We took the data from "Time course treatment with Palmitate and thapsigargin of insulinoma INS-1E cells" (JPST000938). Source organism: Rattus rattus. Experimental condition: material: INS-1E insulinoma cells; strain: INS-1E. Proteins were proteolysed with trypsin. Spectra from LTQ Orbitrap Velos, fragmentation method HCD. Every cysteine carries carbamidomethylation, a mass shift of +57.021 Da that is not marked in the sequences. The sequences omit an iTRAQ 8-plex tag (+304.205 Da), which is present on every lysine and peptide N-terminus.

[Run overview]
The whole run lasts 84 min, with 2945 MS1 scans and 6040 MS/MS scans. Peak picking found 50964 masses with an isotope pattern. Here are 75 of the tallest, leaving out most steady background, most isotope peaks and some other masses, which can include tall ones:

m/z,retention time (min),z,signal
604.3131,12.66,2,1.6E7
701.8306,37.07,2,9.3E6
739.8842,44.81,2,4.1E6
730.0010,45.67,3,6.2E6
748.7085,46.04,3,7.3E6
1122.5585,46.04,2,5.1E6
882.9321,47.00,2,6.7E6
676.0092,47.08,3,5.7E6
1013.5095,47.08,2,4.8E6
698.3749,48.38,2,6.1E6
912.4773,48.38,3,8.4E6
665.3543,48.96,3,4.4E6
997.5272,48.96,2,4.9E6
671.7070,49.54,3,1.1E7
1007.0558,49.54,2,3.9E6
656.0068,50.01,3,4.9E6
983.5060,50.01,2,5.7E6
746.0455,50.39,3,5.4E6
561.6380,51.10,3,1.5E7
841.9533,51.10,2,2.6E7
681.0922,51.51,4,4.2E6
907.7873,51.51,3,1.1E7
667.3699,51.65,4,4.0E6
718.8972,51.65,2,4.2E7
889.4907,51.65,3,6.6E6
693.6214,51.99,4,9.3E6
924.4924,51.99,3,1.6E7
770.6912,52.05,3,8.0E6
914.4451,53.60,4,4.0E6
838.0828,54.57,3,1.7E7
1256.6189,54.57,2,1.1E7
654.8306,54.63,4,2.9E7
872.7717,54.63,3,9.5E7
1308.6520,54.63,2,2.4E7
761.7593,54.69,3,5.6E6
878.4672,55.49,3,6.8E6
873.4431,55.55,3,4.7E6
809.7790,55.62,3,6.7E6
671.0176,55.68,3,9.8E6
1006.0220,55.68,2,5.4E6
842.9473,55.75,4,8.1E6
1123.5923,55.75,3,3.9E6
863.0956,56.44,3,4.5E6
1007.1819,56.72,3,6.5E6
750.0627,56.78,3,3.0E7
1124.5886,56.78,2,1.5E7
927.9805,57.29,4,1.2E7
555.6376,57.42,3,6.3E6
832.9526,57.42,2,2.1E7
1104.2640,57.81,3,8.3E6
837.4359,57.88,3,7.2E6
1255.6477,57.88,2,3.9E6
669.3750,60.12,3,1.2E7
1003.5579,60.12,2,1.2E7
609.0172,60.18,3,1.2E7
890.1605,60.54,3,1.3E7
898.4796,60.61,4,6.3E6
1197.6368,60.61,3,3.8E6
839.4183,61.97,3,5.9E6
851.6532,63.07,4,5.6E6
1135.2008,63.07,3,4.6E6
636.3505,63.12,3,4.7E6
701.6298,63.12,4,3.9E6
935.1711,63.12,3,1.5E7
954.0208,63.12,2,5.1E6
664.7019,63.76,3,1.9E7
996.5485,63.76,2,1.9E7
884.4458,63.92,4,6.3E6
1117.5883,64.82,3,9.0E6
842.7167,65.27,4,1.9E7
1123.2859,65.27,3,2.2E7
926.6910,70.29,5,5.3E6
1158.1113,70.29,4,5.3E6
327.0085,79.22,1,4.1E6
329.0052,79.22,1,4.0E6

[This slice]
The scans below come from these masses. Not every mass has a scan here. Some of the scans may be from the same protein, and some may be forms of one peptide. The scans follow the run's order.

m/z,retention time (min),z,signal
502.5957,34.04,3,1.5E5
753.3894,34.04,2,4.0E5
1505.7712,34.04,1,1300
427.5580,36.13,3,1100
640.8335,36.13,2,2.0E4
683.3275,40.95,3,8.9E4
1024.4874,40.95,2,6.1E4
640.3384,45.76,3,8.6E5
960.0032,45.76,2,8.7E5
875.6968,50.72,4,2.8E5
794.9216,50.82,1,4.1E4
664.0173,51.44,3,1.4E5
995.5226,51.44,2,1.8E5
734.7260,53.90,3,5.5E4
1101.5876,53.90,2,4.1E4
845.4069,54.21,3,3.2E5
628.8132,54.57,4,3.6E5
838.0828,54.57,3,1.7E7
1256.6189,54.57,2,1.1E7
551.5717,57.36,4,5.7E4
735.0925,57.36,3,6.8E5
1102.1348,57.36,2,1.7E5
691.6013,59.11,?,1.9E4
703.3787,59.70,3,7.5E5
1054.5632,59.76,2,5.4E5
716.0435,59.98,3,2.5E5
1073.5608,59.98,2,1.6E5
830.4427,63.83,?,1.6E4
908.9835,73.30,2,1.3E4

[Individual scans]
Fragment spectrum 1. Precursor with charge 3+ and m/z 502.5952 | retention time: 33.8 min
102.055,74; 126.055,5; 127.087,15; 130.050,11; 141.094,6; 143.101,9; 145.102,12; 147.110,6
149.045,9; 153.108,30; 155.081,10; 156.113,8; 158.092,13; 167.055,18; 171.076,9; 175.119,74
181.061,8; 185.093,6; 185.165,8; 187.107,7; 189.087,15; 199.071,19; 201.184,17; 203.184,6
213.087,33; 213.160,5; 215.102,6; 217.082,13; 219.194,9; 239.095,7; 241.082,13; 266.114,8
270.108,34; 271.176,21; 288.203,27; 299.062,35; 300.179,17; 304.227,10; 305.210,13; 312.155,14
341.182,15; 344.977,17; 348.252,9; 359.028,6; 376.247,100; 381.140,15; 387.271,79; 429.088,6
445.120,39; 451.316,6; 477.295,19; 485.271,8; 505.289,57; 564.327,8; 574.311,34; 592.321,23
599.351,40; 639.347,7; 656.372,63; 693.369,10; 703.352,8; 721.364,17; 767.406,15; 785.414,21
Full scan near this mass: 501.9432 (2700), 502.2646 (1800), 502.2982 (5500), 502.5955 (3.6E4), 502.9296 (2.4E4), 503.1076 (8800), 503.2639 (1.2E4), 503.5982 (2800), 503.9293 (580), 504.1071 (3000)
Match: AESEEGPDVLR
Confidence in the match: 99%
From: Protein transport protein SEC23 (Sec23b, A0A8I5ZKS5, Rattus norvegicus)
Peak annotations: 376.247 (b(1)), 387.271 (y(3)), 175.119 (y(1)), 102.055 (imm(E)), 656.372 (y(6)), 505.289 (b(2)), 599.351 (y(5)), 574.311 (b(3)-H2O), 270.108 (int(GPD)), 213.087 (int(PD)), 288.203 (y(2)), 592.321 (b(3)), 785.414 (y(7)), 271.176 (y(2)-NH3), 199.071 (int(ES-H2O)), 477.295 (a(2)), 721.364 (b(4)), 300.179 (y(5)++), 127.087 (int(GP-CO)), 189.087 (int(ES-CO)), 767.406 (y(7)-H2O), 312.155 (int(PDV)), 217.082 (int(ES)), 158.092 (y(1)-NH3), 305.210 (whole tag), 693.369 (a(4)), 155.081 (int(GP)), 348.252 (a(1)), 485.271 (y(4)-NH3), 703.352 (b(4)-H2O), 564.327 (a(3)), 185.165 (int(VL-CO)), 187.107 (int(DV-CO)), 639.347 (y(6)-NH3), 215.102 (int(DV)), 185.093 (int(PD-CO)), 213.160 (int(VL))

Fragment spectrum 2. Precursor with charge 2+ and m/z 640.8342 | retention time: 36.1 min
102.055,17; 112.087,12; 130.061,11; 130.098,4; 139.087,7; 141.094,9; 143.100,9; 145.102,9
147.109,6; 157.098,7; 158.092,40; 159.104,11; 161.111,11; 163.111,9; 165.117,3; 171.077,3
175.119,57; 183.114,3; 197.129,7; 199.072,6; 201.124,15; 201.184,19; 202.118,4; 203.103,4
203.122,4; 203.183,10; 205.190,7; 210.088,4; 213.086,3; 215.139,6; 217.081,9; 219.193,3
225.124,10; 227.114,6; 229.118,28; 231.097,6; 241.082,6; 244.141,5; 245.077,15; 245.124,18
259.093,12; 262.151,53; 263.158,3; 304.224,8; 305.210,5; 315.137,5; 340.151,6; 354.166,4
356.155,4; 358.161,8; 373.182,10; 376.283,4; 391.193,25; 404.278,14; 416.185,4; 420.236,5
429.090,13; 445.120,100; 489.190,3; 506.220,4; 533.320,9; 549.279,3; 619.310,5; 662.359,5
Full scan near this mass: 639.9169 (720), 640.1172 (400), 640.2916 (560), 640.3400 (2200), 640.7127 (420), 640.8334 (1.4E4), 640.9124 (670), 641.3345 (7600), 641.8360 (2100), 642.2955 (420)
Match: VEELDESR
Confidence in the match: 99%
From: Serine/threonine-protein kinase NLK (Nlk, D3ZSZ3, Rattus norvegicus)
Peak annotations: 175.119 (y(1)), 262.151 (y(2)), 158.092 (y(1)-NH3), 391.193 (y(3)), 245.124 (y(2)-NH3), 102.055 (imm(E)), 404.278 (b(1)), 112.087 (imm(R-NH3)), 373.182 (y(3)-H2O), 533.320 (b(2)), 358.161 (int(ELD)), 340.151 (int(ELD-H2O)), 305.210 (whole tag), 619.310 (y(5)), 662.359 (b(3)), 244.141 (y(2)-H2O), 376.283 (a(1)), 506.220 (y(4)), 489.190 (y(4)-NH3), 263.158 (y(2) isotope)

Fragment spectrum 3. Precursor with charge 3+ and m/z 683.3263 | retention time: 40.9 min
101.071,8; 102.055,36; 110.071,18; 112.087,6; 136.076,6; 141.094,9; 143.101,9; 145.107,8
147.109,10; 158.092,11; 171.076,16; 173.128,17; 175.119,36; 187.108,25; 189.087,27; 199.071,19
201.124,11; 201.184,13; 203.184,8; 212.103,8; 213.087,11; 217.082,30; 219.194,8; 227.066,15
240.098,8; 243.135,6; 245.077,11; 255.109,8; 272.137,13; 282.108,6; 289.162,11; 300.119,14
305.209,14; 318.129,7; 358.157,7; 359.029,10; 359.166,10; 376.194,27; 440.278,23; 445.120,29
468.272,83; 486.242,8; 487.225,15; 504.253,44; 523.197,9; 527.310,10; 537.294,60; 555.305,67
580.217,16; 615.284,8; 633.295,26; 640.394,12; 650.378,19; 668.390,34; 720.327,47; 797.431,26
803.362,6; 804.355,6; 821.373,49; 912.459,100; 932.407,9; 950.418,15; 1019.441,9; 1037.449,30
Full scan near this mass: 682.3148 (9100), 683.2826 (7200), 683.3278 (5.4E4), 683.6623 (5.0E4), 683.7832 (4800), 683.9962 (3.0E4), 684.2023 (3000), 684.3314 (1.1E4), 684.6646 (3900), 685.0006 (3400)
Match: YSLEDVSETSEQSNR
Confidence in the match: 99%
From: U5 small nuclear ribonucleoprotein TSSC4 (Tssc4, Q5XIB1, Rattus norvegicus)
Peak annotations: 912.459 (b(5)), 468.272 (b(1)), 555.305 (b(2)), 537.294 (b(2)-H2O), 821.373 (y(7)), 720.327 (y(6)), 504.253 (y(4)), 175.119 (y(1)), 102.055 (imm(E)), 668.390 (b(3)), 217.082 (int(SE)), 1037.449 (y(9)), 376.194 (y(3)), 189.087 (int(TS)), 797.431 (b(4)), 633.295 (y(5)), 187.108 (int(VS)), 440.278 (a(1)), 650.378 (b(3)-H2O), 199.071 (int(SE-H2O)), 173.128 (int(SL-CO)), 171.076 (int(TS-H2O)), 950.418 (y(8)), 487.225 (y(4)-NH3), 227.066 (int(ED-H2O)), 300.119 (int(SET-H2O)), 305.209 (whole tag), 272.137 (y(2)-NH3), 640.394 (a(3)), 289.162 (y(2)), 245.077 (int(ED)), 158.092 (y(1)-NH3), 201.124 (int(SL)), 527.310 (a(2)), 359.166 (y(3)-NH3), 1019.441 (y(9)-H2O), 932.407 (y(8)-H2O), 101.071 (imm(Q)), 615.284 (y(5)-H2O), 486.242 (y(4)-H2O), 358.157 (int(LED)), 318.129 (int(SET)), 803.362 (y(7)-H2O), 136.076 (imm(Y)), 112.087 (imm(R-NH3)), 804.355 (y(7)-NH3), 243.135 (int(LE))

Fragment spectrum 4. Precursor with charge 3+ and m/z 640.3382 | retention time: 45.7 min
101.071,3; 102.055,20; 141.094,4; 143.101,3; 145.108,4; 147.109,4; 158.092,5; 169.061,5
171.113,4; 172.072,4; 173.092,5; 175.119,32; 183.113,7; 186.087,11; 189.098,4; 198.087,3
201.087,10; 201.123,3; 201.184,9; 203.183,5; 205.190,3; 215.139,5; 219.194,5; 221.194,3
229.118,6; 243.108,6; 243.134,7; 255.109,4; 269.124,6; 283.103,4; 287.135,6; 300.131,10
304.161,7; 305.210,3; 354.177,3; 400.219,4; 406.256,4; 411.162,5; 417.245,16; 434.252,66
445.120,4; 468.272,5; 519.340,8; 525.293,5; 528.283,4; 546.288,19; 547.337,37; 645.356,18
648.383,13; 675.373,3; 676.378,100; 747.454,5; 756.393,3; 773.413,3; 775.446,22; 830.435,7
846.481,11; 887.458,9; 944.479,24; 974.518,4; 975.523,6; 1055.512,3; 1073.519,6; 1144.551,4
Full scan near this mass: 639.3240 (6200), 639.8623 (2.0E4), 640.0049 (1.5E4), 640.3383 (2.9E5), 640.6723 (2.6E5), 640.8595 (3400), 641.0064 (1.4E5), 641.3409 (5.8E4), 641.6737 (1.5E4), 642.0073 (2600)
Match: ELEVAEGGGQVELER
Confidence in the match: 99%
From: Hsp90 co-chaperone Cdc37 (Cdc37, Q63692, Rattus norvegicus)
Peak annotations: 676.378 (b(3)), 434.252 (b(1)), 547.337 (b(2)), 175.119 (y(1)), 944.479 (y(9)), 775.446 (b(4)), 102.055 (imm(E)), 546.288 (y(4)), 645.356 (y(5)), 417.245 (y(3)), 648.383 (a(3)), 186.087 (int(GQ)), 846.481 (b(5)), 201.087 (int(AE)), 300.131 (int(GGGQ)), 887.458 (y(8)), 519.340 (a(2)), 243.134 (int(LE)), 830.435 (y(7)), 304.161 (y(2)), 1073.519 (y(10)), 287.135 (y(2)-NH3), 229.118 (int(EV)), 243.108 (int(GGQ)), 975.523 (b(6)), 173.092 (int(AE-CO)), 215.139 (int(LE-CO)), 747.454 (a(4)), 158.092 (y(1)-NH3), 406.256 (a(1)), 400.219 (y(3)-NH3), 528.283 (y(4)-H2O), 171.113 (int(VA)), 172.072 (int(GGG)), 1144.551 (y(11)), 201.123 (int(EV-CO)), 1055.512 (y(10)-H2O), 101.071 (imm(Q)), 305.210 (whole tag), 756.393 (y(6)-NH3), 773.413 (y(6))

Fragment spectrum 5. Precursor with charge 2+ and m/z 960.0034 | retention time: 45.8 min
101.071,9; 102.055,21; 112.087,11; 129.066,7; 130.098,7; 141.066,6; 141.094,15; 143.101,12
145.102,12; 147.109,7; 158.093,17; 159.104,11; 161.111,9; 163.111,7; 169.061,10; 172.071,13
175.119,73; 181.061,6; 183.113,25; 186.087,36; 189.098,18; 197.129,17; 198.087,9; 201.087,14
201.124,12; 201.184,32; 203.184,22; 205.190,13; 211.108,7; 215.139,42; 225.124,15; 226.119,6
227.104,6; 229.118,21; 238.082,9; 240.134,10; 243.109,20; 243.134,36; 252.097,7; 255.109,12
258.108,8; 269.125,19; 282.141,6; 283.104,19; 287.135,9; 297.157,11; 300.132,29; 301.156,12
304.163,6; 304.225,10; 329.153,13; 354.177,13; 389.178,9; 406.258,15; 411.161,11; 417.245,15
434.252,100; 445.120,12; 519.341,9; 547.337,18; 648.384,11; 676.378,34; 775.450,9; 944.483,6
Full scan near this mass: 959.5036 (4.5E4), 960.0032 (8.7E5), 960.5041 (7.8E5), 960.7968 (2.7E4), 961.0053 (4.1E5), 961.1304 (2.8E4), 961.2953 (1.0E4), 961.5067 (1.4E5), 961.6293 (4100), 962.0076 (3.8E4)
Same neutral mass as scan 4, at another charge and at about the same time. Shared peaks include scan 4's b(1), b(2), b(3), b(4), y(1), y(2), y(3) and y(9).
Match: ELEVAEGGGQVELER
Confidence in the match: 99%
From: Hsp90 co-chaperone Cdc37 (Cdc37, Q63692, Rattus norvegicus)
Peak annotations: 434.252 (b(1)), 175.119 (y(1)), 676.378 (b(3)), 300.132 (int(GGGQ)), 102.055 (imm(E)), 243.109 (int(GGQ)), 547.337 (b(2)), 158.093 (y(1)-NH3), 417.245 (y(3)), 406.258 (a(1)), 172.071 (int(GGG)), 112.087 (imm(R-NH3)), 648.384 (a(3)), 519.341 (a(2)), 287.135 (y(2)-NH3), 101.071 (imm(Q)), 775.450 (b(4)), 258.108 (int(AEG)), 944.483 (y(9)), 304.163 (y(2))

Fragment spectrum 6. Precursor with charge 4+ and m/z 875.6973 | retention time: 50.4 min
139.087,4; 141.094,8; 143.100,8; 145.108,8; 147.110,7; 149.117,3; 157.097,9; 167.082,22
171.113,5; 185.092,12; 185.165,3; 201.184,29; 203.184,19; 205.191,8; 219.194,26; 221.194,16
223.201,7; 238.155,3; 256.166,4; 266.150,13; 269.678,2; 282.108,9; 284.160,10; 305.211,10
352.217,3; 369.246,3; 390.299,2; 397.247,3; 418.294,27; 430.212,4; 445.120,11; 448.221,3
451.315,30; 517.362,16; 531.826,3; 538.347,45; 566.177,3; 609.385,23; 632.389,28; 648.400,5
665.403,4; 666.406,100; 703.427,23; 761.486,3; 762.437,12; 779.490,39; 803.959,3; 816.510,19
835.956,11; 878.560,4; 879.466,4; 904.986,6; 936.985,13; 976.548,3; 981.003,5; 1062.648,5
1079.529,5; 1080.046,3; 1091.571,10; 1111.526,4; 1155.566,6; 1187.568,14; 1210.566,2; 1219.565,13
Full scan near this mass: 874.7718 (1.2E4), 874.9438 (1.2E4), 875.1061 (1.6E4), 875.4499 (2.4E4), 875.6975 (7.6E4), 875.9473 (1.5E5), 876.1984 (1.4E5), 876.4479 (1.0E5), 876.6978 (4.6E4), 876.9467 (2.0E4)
Match: LVDAICDKM(ox)SDSM(ox)DTDPSVLGASK
Confidence in the match: 99%
From: Ras-related protein Rab-3B (Rab3b, Q63941, Rattus norvegicus)
Peak annotations: 666.406 (y(4)), 538.347 (y(2)), 779.490 (y(5)), 451.315 (y(1)), 632.389 (b(3)), 418.294 (b(1)), 609.385 (y(3)), 703.427 (b(4)), 167.082 (int(PS-H2O)), 816.510 (b(5)), 517.362 (b(2)), 266.150 (int(PSV-H2O)), 1219.565 (b(16)++), 936.985 (b(11)++), 762.437 (b(8)++), 185.092 (int(PS)), 835.956 (b(9)++), 305.211 (whole tag), 284.160 (int(PSV)), 1091.571 (b(7)), 157.097 (int(PS-CO)), 648.400 (y(4)-H2O), 1062.648 (y(8)), 171.113 (int(LG)), 878.560 (y(6)), 879.466 (b(10)++), 1111.526 (b(14)++), 976.548 (b(6)), 531.826 (y(8)++), 397.247 (int(PSVL)), 761.486 (y(5)-H2O), 269.678 (y(2)++), 1210.566 (b(16)-H2O++), 390.299 (a(1))

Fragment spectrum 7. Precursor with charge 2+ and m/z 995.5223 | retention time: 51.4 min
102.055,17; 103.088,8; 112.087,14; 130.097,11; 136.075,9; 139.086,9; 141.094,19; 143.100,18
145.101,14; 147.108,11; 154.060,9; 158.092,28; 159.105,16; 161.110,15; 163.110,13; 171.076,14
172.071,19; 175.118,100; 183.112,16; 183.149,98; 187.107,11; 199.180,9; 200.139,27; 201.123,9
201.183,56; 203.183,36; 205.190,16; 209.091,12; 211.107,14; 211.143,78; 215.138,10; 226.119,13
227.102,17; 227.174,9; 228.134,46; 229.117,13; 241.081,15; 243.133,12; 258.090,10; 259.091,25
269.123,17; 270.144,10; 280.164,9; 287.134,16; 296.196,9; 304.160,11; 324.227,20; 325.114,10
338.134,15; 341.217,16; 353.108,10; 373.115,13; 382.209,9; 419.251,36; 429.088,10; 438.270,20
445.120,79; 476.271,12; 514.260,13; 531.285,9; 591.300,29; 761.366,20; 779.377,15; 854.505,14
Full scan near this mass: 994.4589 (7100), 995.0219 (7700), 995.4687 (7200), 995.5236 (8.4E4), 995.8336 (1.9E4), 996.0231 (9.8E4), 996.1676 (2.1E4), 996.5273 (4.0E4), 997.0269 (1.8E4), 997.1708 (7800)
Match: NGDTSVEEPLLNLER
Confidence in the match: 99%
From: SplA/ryanodine receptor domain and SOCS box containing 3 (Mrps34, D4ABM5, Rattus norvegicus)
Peak annotations: 175.118 (y(1)), 419.251 (b(1)), 591.300 (b(3)), 158.092 (y(1)-NH3), 438.270 (int(PLLN)), 761.366 (b(5)-H2O), 324.227 (int(PLL)), 102.055 (imm(E)), 341.217 (int(LLN)), 287.134 (y(2)-NH3), 779.377 (b(5)), 112.087 (imm(R-NH3)), 854.505 (y(7)), 514.260 (y(4)-NH3), 476.271 (b(2)), 304.160 (y(2)), 531.285 (y(4))

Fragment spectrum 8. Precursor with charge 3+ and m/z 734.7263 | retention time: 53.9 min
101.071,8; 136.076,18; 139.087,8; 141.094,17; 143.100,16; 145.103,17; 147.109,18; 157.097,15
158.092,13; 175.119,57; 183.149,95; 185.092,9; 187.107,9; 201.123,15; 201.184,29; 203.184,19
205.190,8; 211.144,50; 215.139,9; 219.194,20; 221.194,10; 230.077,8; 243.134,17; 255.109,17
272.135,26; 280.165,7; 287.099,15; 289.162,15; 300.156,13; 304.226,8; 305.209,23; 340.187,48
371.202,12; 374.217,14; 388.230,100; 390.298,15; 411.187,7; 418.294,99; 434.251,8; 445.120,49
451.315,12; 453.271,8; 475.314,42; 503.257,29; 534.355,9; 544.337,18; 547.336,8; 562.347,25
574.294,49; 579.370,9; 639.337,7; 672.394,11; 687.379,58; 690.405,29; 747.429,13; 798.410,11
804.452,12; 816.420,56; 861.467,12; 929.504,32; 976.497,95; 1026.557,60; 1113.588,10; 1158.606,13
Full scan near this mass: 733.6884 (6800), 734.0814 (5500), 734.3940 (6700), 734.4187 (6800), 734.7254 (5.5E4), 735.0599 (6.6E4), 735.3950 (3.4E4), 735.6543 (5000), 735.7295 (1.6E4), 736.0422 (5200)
Match: LGSQGGGDLSPLELADVNR
Confidence in the match: 99%
From: Protein FAM234B (Fam234b, D3ZWJ9, Rattus norvegicus)
Peak annotations: 388.230 (y(3)), 418.294 (b(1)), 183.149 (int(PL-CO)), 976.497 (b(8)), 1026.557 (y(9)), 687.379 (y(6)), 175.119 (y(1)), 816.420 (y(7)), 211.144 (int(PL)), 574.294 (y(5)), 340.187 (int(PLE)), 475.314 (b(2)), 929.504 (y(8)), 690.405 (b(4)), 503.257 (y(4)), 272.135 (y(2)-NH3), 562.347 (b(3)), 305.209 (whole tag), 544.337 (b(3)-H2O), 243.134 (int(LE)), 390.298 (a(1)), 289.162 (y(2)), 201.123 (int(LS)), 157.097 (int(SP-CO)), 287.099 (int(GGGD)), 747.429 (b(5)), 1158.606 (b(10)-H2O), 158.092 (y(1)-NH3), 300.156 (int(LAD)), 371.202 (y(3)-NH3), 804.452 (b(6)), 861.467 (b(7)), 672.394 (b(4)-H2O), 798.410 (y(7)-H2O), 1113.588 (y(10)), 534.355 (a(3)), 215.139 (int(LE-CO)), 185.092 (int(SP)), 453.271 (int(PLEL)), 101.071 (imm(Q)), 230.077 (int(GGD)), 639.337 (int(PLELAD))

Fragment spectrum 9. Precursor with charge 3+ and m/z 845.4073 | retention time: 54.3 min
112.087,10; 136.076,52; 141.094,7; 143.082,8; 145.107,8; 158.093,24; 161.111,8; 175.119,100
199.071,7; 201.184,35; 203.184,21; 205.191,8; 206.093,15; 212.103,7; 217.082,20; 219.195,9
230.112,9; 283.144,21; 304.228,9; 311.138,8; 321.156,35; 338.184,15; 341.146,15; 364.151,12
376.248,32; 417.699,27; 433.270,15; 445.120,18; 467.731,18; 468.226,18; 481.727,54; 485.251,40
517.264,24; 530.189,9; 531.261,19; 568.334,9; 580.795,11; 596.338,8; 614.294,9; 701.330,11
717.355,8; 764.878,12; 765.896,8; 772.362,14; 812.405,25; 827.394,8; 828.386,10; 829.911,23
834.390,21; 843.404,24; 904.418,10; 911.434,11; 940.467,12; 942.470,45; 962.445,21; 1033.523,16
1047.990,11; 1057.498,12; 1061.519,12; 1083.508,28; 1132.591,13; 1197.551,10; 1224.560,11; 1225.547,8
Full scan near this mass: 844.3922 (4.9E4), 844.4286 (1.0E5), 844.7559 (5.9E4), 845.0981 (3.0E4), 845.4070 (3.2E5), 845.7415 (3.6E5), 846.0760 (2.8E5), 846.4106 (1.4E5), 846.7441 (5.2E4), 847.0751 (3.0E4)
Match: AGYTDQVVIGM(ox)DVAASEFYR + a sodium ion in place of a proton (+21.982 Da) (site open)
Confidence in the match: 90%
From: Alpha-enolase (Eno1, P04764, Rattus norvegicus)
Peak annotations: 175.119 (y(1)), 136.076 (imm(Y)), 942.470 (y(8)), 485.251 (y(3)), 321.156 (y(2)-NH3), 376.248 (b(1)), 843.404 (y(7)), 158.093 (y(1)-NH3), 834.390 (b(5)), 962.445 (b(6)), 283.144 (int(FY-CO)), 217.082 (int(SE)), 468.226 (y(3)-NH3), 1033.523 (a(7)), 433.270 (b(2)), 338.184 (y(2)), 772.362 (y(6)), 1057.498 (y(9)), 1061.519 (b(7)), 364.151 (int(SEF)), 701.330 (y(5)), 1197.551 (y(11)-CH4SO), 112.087 (imm(R-NH3)), 230.112 (int(AAS)), 568.334 (a(3)), 614.294 (y(4)), 530.189 (int(YTD(na)Q)), 596.338 (b(3)), 143.082 (int(AA)), 311.138 (int(FY)), 199.071 (int(SE-H2O)), 212.103 (int(AAS-H2O))

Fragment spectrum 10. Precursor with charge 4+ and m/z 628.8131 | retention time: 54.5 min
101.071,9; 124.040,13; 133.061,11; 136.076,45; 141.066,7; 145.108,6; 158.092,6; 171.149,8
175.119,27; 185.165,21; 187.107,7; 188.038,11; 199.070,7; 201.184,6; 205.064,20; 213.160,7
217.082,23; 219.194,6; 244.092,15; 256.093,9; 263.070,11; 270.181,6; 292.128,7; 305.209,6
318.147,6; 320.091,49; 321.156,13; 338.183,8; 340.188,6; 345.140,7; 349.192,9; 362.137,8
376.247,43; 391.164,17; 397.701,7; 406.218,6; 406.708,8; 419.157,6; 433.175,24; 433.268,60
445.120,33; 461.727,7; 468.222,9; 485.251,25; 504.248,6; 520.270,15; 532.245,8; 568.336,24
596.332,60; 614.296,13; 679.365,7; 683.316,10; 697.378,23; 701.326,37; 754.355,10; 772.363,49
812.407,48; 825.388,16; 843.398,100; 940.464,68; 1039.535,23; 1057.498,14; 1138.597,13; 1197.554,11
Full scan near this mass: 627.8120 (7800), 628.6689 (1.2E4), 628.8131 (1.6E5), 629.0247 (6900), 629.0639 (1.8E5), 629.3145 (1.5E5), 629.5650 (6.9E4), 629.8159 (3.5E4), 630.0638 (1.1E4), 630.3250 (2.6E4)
Compared with scan 9, this peptide measures about 21.98 Da lighter. The peaks in common include that scan's y(1), y(2), y(3), y(4), y(5), y(6), y(7) and y(9). Shifted by that mass: scan 9's b(5) to 812.407, b(6) to 940.464, b(7) to 1039.535.
Match: AGYTDQVVIGM(ox)DVAASEFYR
Confidence in the match: 99%
From: Alpha-enolase (Eno1, P04764, Rattus norvegicus)
Peak annotations: 843.398 (y(7)), 940.464 (b(6)), 433.268 (b(2)), 596.332 (b(3)), 772.363 (y(6)), 320.091 (int(GM(ox)D)), 812.407 (b(5)), 136.076 (imm(Y)), 376.247 (b(1)), 701.326 (y(5)), 175.119 (y(1)), 485.251 (y(3)), 433.175 (int(IGM(ox)D)), 568.336 (a(3)), 1039.535 (b(7)), 697.378 (b(4)), 217.082 (int(TD)), 185.165 (int(VI-CO)), 205.064 (int(GM(ox))), 825.388 (y(7)-H2O), 244.092 (int(DQ)), 1057.498 (y(9)), 1138.597 (b(8)), 321.156 (y(2)-NH3), 614.296 (y(4)), 1197.554 (y(11)-CH4SO), 263.070 (int(M(ox)D)), 683.316 (y(5)-H2O), 754.355 (y(6)-H2O), 468.222 (y(3)-NH3), 101.071 (imm(Q)), 338.183 (y(2)), 362.137 (int(M(ox)DV)), 213.160 (int(VI)), 345.140 (int(TDQ)), 679.365 (b(4)-H2O), 199.070 (int(TD-H2O)), 305.209 (whole tag), 318.147 (int(IGM(ox))), 158.092 (y(1)-NH3), 270.181 (int(VIG)), 419.157 (int(GM(ox)DV))

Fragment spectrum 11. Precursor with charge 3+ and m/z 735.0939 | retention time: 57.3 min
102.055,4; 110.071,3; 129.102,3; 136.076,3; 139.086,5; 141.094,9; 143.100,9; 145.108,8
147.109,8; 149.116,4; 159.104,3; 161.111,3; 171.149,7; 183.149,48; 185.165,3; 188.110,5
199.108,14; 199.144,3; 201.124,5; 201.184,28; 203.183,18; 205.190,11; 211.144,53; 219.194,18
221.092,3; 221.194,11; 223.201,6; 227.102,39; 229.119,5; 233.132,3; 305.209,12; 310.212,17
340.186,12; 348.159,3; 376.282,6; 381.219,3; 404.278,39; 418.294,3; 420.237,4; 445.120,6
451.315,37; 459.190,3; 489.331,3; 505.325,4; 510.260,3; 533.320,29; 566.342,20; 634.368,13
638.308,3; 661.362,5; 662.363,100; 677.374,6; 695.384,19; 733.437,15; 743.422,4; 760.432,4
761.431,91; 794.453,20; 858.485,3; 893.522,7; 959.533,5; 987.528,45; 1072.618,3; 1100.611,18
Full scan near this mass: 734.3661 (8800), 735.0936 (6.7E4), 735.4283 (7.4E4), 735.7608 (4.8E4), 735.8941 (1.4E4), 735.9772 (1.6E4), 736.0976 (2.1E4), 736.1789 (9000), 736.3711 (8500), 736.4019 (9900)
Match: VEEVPELPLVVEDK
Confidence in the match: 99%
From: Large ribosomal subunit protein uL4 (Rpl4, P50878, Rattus norvegicus)
Peak annotations: 662.363 (b(3)), 761.431 (b(4)), 211.144 (int(LP)), 183.149 (int(LP-CO)), 987.528 (b(6)), 404.278 (b(1)), 227.102 (int(PE)), 451.315 (y(1)), 533.320 (b(2)), 566.342 (y(2)), 794.453 (y(4)), 695.384 (y(3)), 1100.611 (b(7)), 310.212 (int(PLV)), 733.437 (a(4)), 199.108 (int(PE-CO)), 634.368 (a(3)), 340.186 (int(PEL)), 305.209 (whole tag), 171.149 (int(VV-CO)), 893.522 (y(5)), 677.374 (y(3)-H2O), 376.282 (a(1)), 959.533 (a(6)), 201.124 (int(EV-CO)), 229.119 (int(EV)), 743.422 (b(4)-H2O), 505.325 (a(2)), 102.055 (imm(E)), 1072.618 (a(7)), 858.485 (b(5)), 199.144 (int(VV))

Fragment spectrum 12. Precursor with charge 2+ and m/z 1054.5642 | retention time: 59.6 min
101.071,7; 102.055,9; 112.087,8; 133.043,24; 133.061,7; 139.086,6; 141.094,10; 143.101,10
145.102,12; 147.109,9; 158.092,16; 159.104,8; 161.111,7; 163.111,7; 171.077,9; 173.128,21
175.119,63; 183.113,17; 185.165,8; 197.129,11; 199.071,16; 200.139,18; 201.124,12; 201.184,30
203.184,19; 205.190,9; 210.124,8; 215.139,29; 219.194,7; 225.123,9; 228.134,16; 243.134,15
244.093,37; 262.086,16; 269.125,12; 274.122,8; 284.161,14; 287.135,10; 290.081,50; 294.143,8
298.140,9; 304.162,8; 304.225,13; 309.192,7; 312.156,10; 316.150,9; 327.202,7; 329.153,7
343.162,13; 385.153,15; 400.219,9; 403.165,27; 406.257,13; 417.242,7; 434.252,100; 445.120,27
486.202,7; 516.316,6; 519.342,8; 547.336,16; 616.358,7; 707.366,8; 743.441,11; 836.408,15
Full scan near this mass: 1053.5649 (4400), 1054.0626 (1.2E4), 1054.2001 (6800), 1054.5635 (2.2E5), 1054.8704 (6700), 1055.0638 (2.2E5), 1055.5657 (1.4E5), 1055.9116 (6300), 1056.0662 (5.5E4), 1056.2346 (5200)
Match: EICELTSIDQVVLER
Confidence in the match: 99%
From: Unconventional myosin-Ib (Myo1b, Q05096, Rattus norvegicus)
Peak annotations: 434.252 (b(1)), 175.119 (y(1)), 403.165 (int(ICE)), 133.043 (imm(C(cam))), 158.092 (y(1)-NH3), 547.336 (b(2)), 836.408 (b(4)), 385.153 (int(ICE-H2O)), 406.257 (a(1)), 343.162 (int(DQV)), 743.441 (y(6)), 287.135 (y(2)-NH3), 298.140 (int(SID-H2O)), 102.055 (imm(E)), 316.150 (int(SID)), 400.219 (y(3)-NH3), 519.342 (a(2)), 707.366 (b(3)), 112.087 (imm(R-NH3)), 304.162 (y(2)), 327.202 (int(QVV)), 417.242 (y(3)), 101.071 (imm(Q)), 516.316 (y(4))

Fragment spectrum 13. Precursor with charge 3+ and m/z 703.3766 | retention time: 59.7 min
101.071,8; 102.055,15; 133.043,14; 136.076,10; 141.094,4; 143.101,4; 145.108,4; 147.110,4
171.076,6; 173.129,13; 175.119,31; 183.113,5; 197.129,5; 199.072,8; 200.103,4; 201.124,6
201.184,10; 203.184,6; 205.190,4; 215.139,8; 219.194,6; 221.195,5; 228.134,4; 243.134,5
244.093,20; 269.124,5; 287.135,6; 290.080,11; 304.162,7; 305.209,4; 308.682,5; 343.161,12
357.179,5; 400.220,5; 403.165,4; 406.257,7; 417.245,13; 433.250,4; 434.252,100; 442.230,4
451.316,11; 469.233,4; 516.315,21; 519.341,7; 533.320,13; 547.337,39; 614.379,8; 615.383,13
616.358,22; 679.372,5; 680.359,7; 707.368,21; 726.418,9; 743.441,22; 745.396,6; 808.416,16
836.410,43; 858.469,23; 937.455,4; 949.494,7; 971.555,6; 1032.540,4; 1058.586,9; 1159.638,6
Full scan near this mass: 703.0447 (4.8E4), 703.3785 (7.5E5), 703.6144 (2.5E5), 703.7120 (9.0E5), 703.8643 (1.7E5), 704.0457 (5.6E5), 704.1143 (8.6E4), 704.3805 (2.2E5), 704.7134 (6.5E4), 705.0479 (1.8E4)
The same neutral mass as scan 12, in a different charge state and at about the same time. Shared peaks include scan 12's b(2), b(3), b(4), y(1), y(2), y(3), y(4) and y(6).
Match: EICELTSIDQVVLER
Confidence in the match: 99%
From: Unconventional myosin-Ib (Myo1b, Q05096, Rattus norvegicus)
Peak annotations: 434.252 (b(1)), 836.410 (b(4)), 547.337 (b(2)), 175.119 (y(1)), 858.469 (y(7)), 743.441 (y(6)), 516.315 (y(4)), 707.368 (b(3)), 244.093 (int(DQ)), 808.416 (a(4)), 102.055 (imm(E)), 133.043 (imm(C(cam))), 615.383 (y(5)), 173.129 (int(SI-CO)), 417.245 (y(3)), 343.161 (int(DQV)), 290.080 (int(CE)), 726.418 (y(6)-NH3), 1058.586 (y(9)), 215.139 (int(LT)), 101.071 (imm(Q)), 406.257 (a(1)), 519.341 (a(2)), 949.494 (b(5)), 304.162 (y(2)), 201.124 (int(SI)), 1159.638 (y(10)), 287.135 (y(2)-NH3), 971.555 (y(8)), 679.372 (a(3)), 400.220 (y(3)-NH3), 183.113 (int(SI-H2O)), 243.134 (int(EL)), 357.179 (int(IDQ)), 197.129 (int(LT-H2O)), 442.230 (int(DQVV)), 228.134 (int(QV)), 403.165 (int(ICE)), 305.209 (whole tag), 1032.540 (b(6)-H2O)

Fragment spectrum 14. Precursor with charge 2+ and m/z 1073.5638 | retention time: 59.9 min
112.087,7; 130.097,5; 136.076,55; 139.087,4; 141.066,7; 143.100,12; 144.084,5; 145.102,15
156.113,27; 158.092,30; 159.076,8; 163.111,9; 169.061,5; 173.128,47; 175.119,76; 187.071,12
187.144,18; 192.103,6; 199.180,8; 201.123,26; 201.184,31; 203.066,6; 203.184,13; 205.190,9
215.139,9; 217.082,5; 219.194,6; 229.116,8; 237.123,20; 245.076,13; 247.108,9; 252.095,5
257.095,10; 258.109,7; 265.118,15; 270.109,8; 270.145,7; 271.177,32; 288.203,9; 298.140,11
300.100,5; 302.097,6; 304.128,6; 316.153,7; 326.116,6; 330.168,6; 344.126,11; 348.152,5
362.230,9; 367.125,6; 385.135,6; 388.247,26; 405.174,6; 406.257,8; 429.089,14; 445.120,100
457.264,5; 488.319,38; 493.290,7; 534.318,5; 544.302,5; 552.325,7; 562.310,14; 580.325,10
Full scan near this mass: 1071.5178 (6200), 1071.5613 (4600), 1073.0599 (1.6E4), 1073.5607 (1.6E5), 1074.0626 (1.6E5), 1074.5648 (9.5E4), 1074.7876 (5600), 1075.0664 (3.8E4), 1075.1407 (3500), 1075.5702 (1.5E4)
Match: TSSIADEGTYTLDSILR
Confidence in the match: 90%
From: Unconventional myosin-Va (Myo5a, A0A8I5ZJ51, Rattus norvegicus)
Peak annotations: 175.119 (y(1)), 136.076 (imm(Y)), 488.319 (y(4)), 271.177 (y(2)-NH3), 158.092 (y(1)-NH3), 562.310 (b(3)-H2O), 298.140 (int(LDS-H2O)), 580.325 (b(3)), 288.203 (y(2)), 406.257 (b(1)), 316.153 (int(LDS)), 112.087 (imm(R-NH3)), 493.290 (b(2)), 552.325 (a(3)), 302.097 (int(DEG)), 330.168 (int(TLD))

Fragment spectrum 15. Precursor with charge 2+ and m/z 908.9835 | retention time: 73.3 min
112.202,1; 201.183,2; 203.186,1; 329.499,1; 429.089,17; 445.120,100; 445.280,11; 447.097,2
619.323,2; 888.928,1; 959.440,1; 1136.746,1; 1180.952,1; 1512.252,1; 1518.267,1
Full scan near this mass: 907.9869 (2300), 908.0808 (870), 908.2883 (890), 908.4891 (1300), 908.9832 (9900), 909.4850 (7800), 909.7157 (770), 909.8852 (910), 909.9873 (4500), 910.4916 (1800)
Match: unknown

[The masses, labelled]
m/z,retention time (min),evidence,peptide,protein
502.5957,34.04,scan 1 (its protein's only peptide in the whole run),AESEEGPDVLR,Sec23b (rests on one peptide)
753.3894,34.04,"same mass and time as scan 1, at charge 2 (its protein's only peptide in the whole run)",AESEEGPDVLR,Sec23b (rests on one peptide)
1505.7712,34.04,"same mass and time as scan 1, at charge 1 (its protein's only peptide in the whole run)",AESEEGPDVLR,Sec23b (rests on one peptide)
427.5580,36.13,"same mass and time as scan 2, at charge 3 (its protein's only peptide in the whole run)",VEELDESR,Nlk (rests on one peptide)
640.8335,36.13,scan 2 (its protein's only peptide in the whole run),VEELDESR,Nlk (rests on one peptide)
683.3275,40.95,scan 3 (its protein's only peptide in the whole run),YSLEDVSETSEQSNR,Tssc4 (rests on one peptide)
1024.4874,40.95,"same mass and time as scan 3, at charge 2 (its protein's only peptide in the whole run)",YSLEDVSETSEQSNR,Tssc4 (rests on one peptide)
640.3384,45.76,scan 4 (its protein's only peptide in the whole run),ELEVAEGGGQVELER,Cdc37 (rests on one peptide)
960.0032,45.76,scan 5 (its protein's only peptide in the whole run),ELEVAEGGGQVELER,Cdc37 (rests on one peptide)
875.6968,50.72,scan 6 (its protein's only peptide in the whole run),LVDAICDKM(ox)SDSM(ox)DTDPSVLGASK,Rab3b (rests on one peptide)
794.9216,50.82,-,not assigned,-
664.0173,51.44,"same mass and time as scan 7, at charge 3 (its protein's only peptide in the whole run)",NGDTSVEEPLLNLER,Mrps34 (rests on one peptide)
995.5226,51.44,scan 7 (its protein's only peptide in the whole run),NGDTSVEEPLLNLER,Mrps34 (rests on one peptide)
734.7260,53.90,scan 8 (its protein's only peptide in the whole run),LGSQGGGDLSPLELADVNR,Fam234b (rests on one peptide)
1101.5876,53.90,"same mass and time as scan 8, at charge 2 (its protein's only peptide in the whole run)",LGSQGGGDLSPLELADVNR,Fam234b (rests on one peptide)
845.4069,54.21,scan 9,"AGYTDQVVIGM(ox)DVAASEFYR plus a sodium ion in place of a proton (+21.982 Da), site not determined",Eno1
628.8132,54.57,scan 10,AGYTDQVVIGM(ox)DVAASEFYR,Eno1
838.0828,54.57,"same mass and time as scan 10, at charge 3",AGYTDQVVIGM(ox)DVAASEFYR,Eno1
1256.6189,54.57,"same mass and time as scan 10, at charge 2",AGYTDQVVIGM(ox)DVAASEFYR,Eno1
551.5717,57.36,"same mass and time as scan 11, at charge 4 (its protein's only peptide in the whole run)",VEEVPELPLVVEDK,Rpl4 (rests on one peptide)
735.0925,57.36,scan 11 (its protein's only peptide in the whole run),VEEVPELPLVVEDK,Rpl4 (rests on one peptide)
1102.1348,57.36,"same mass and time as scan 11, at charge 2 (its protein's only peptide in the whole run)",VEEVPELPLVVEDK,Rpl4 (rests on one peptide)
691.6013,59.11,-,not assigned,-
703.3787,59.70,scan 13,EICELTSIDQVVLER,Myo1b
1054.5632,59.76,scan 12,EICELTSIDQVVLER,Myo1b
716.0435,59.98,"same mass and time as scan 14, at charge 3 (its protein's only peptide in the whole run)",TSSIADEGTYTLDSILR,Myo5a (rests on one peptide)
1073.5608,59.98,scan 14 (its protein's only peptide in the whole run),TSSIADEGTYTLDSILR,Myo5a (rests on one peptide)
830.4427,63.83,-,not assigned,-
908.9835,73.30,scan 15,not assigned,-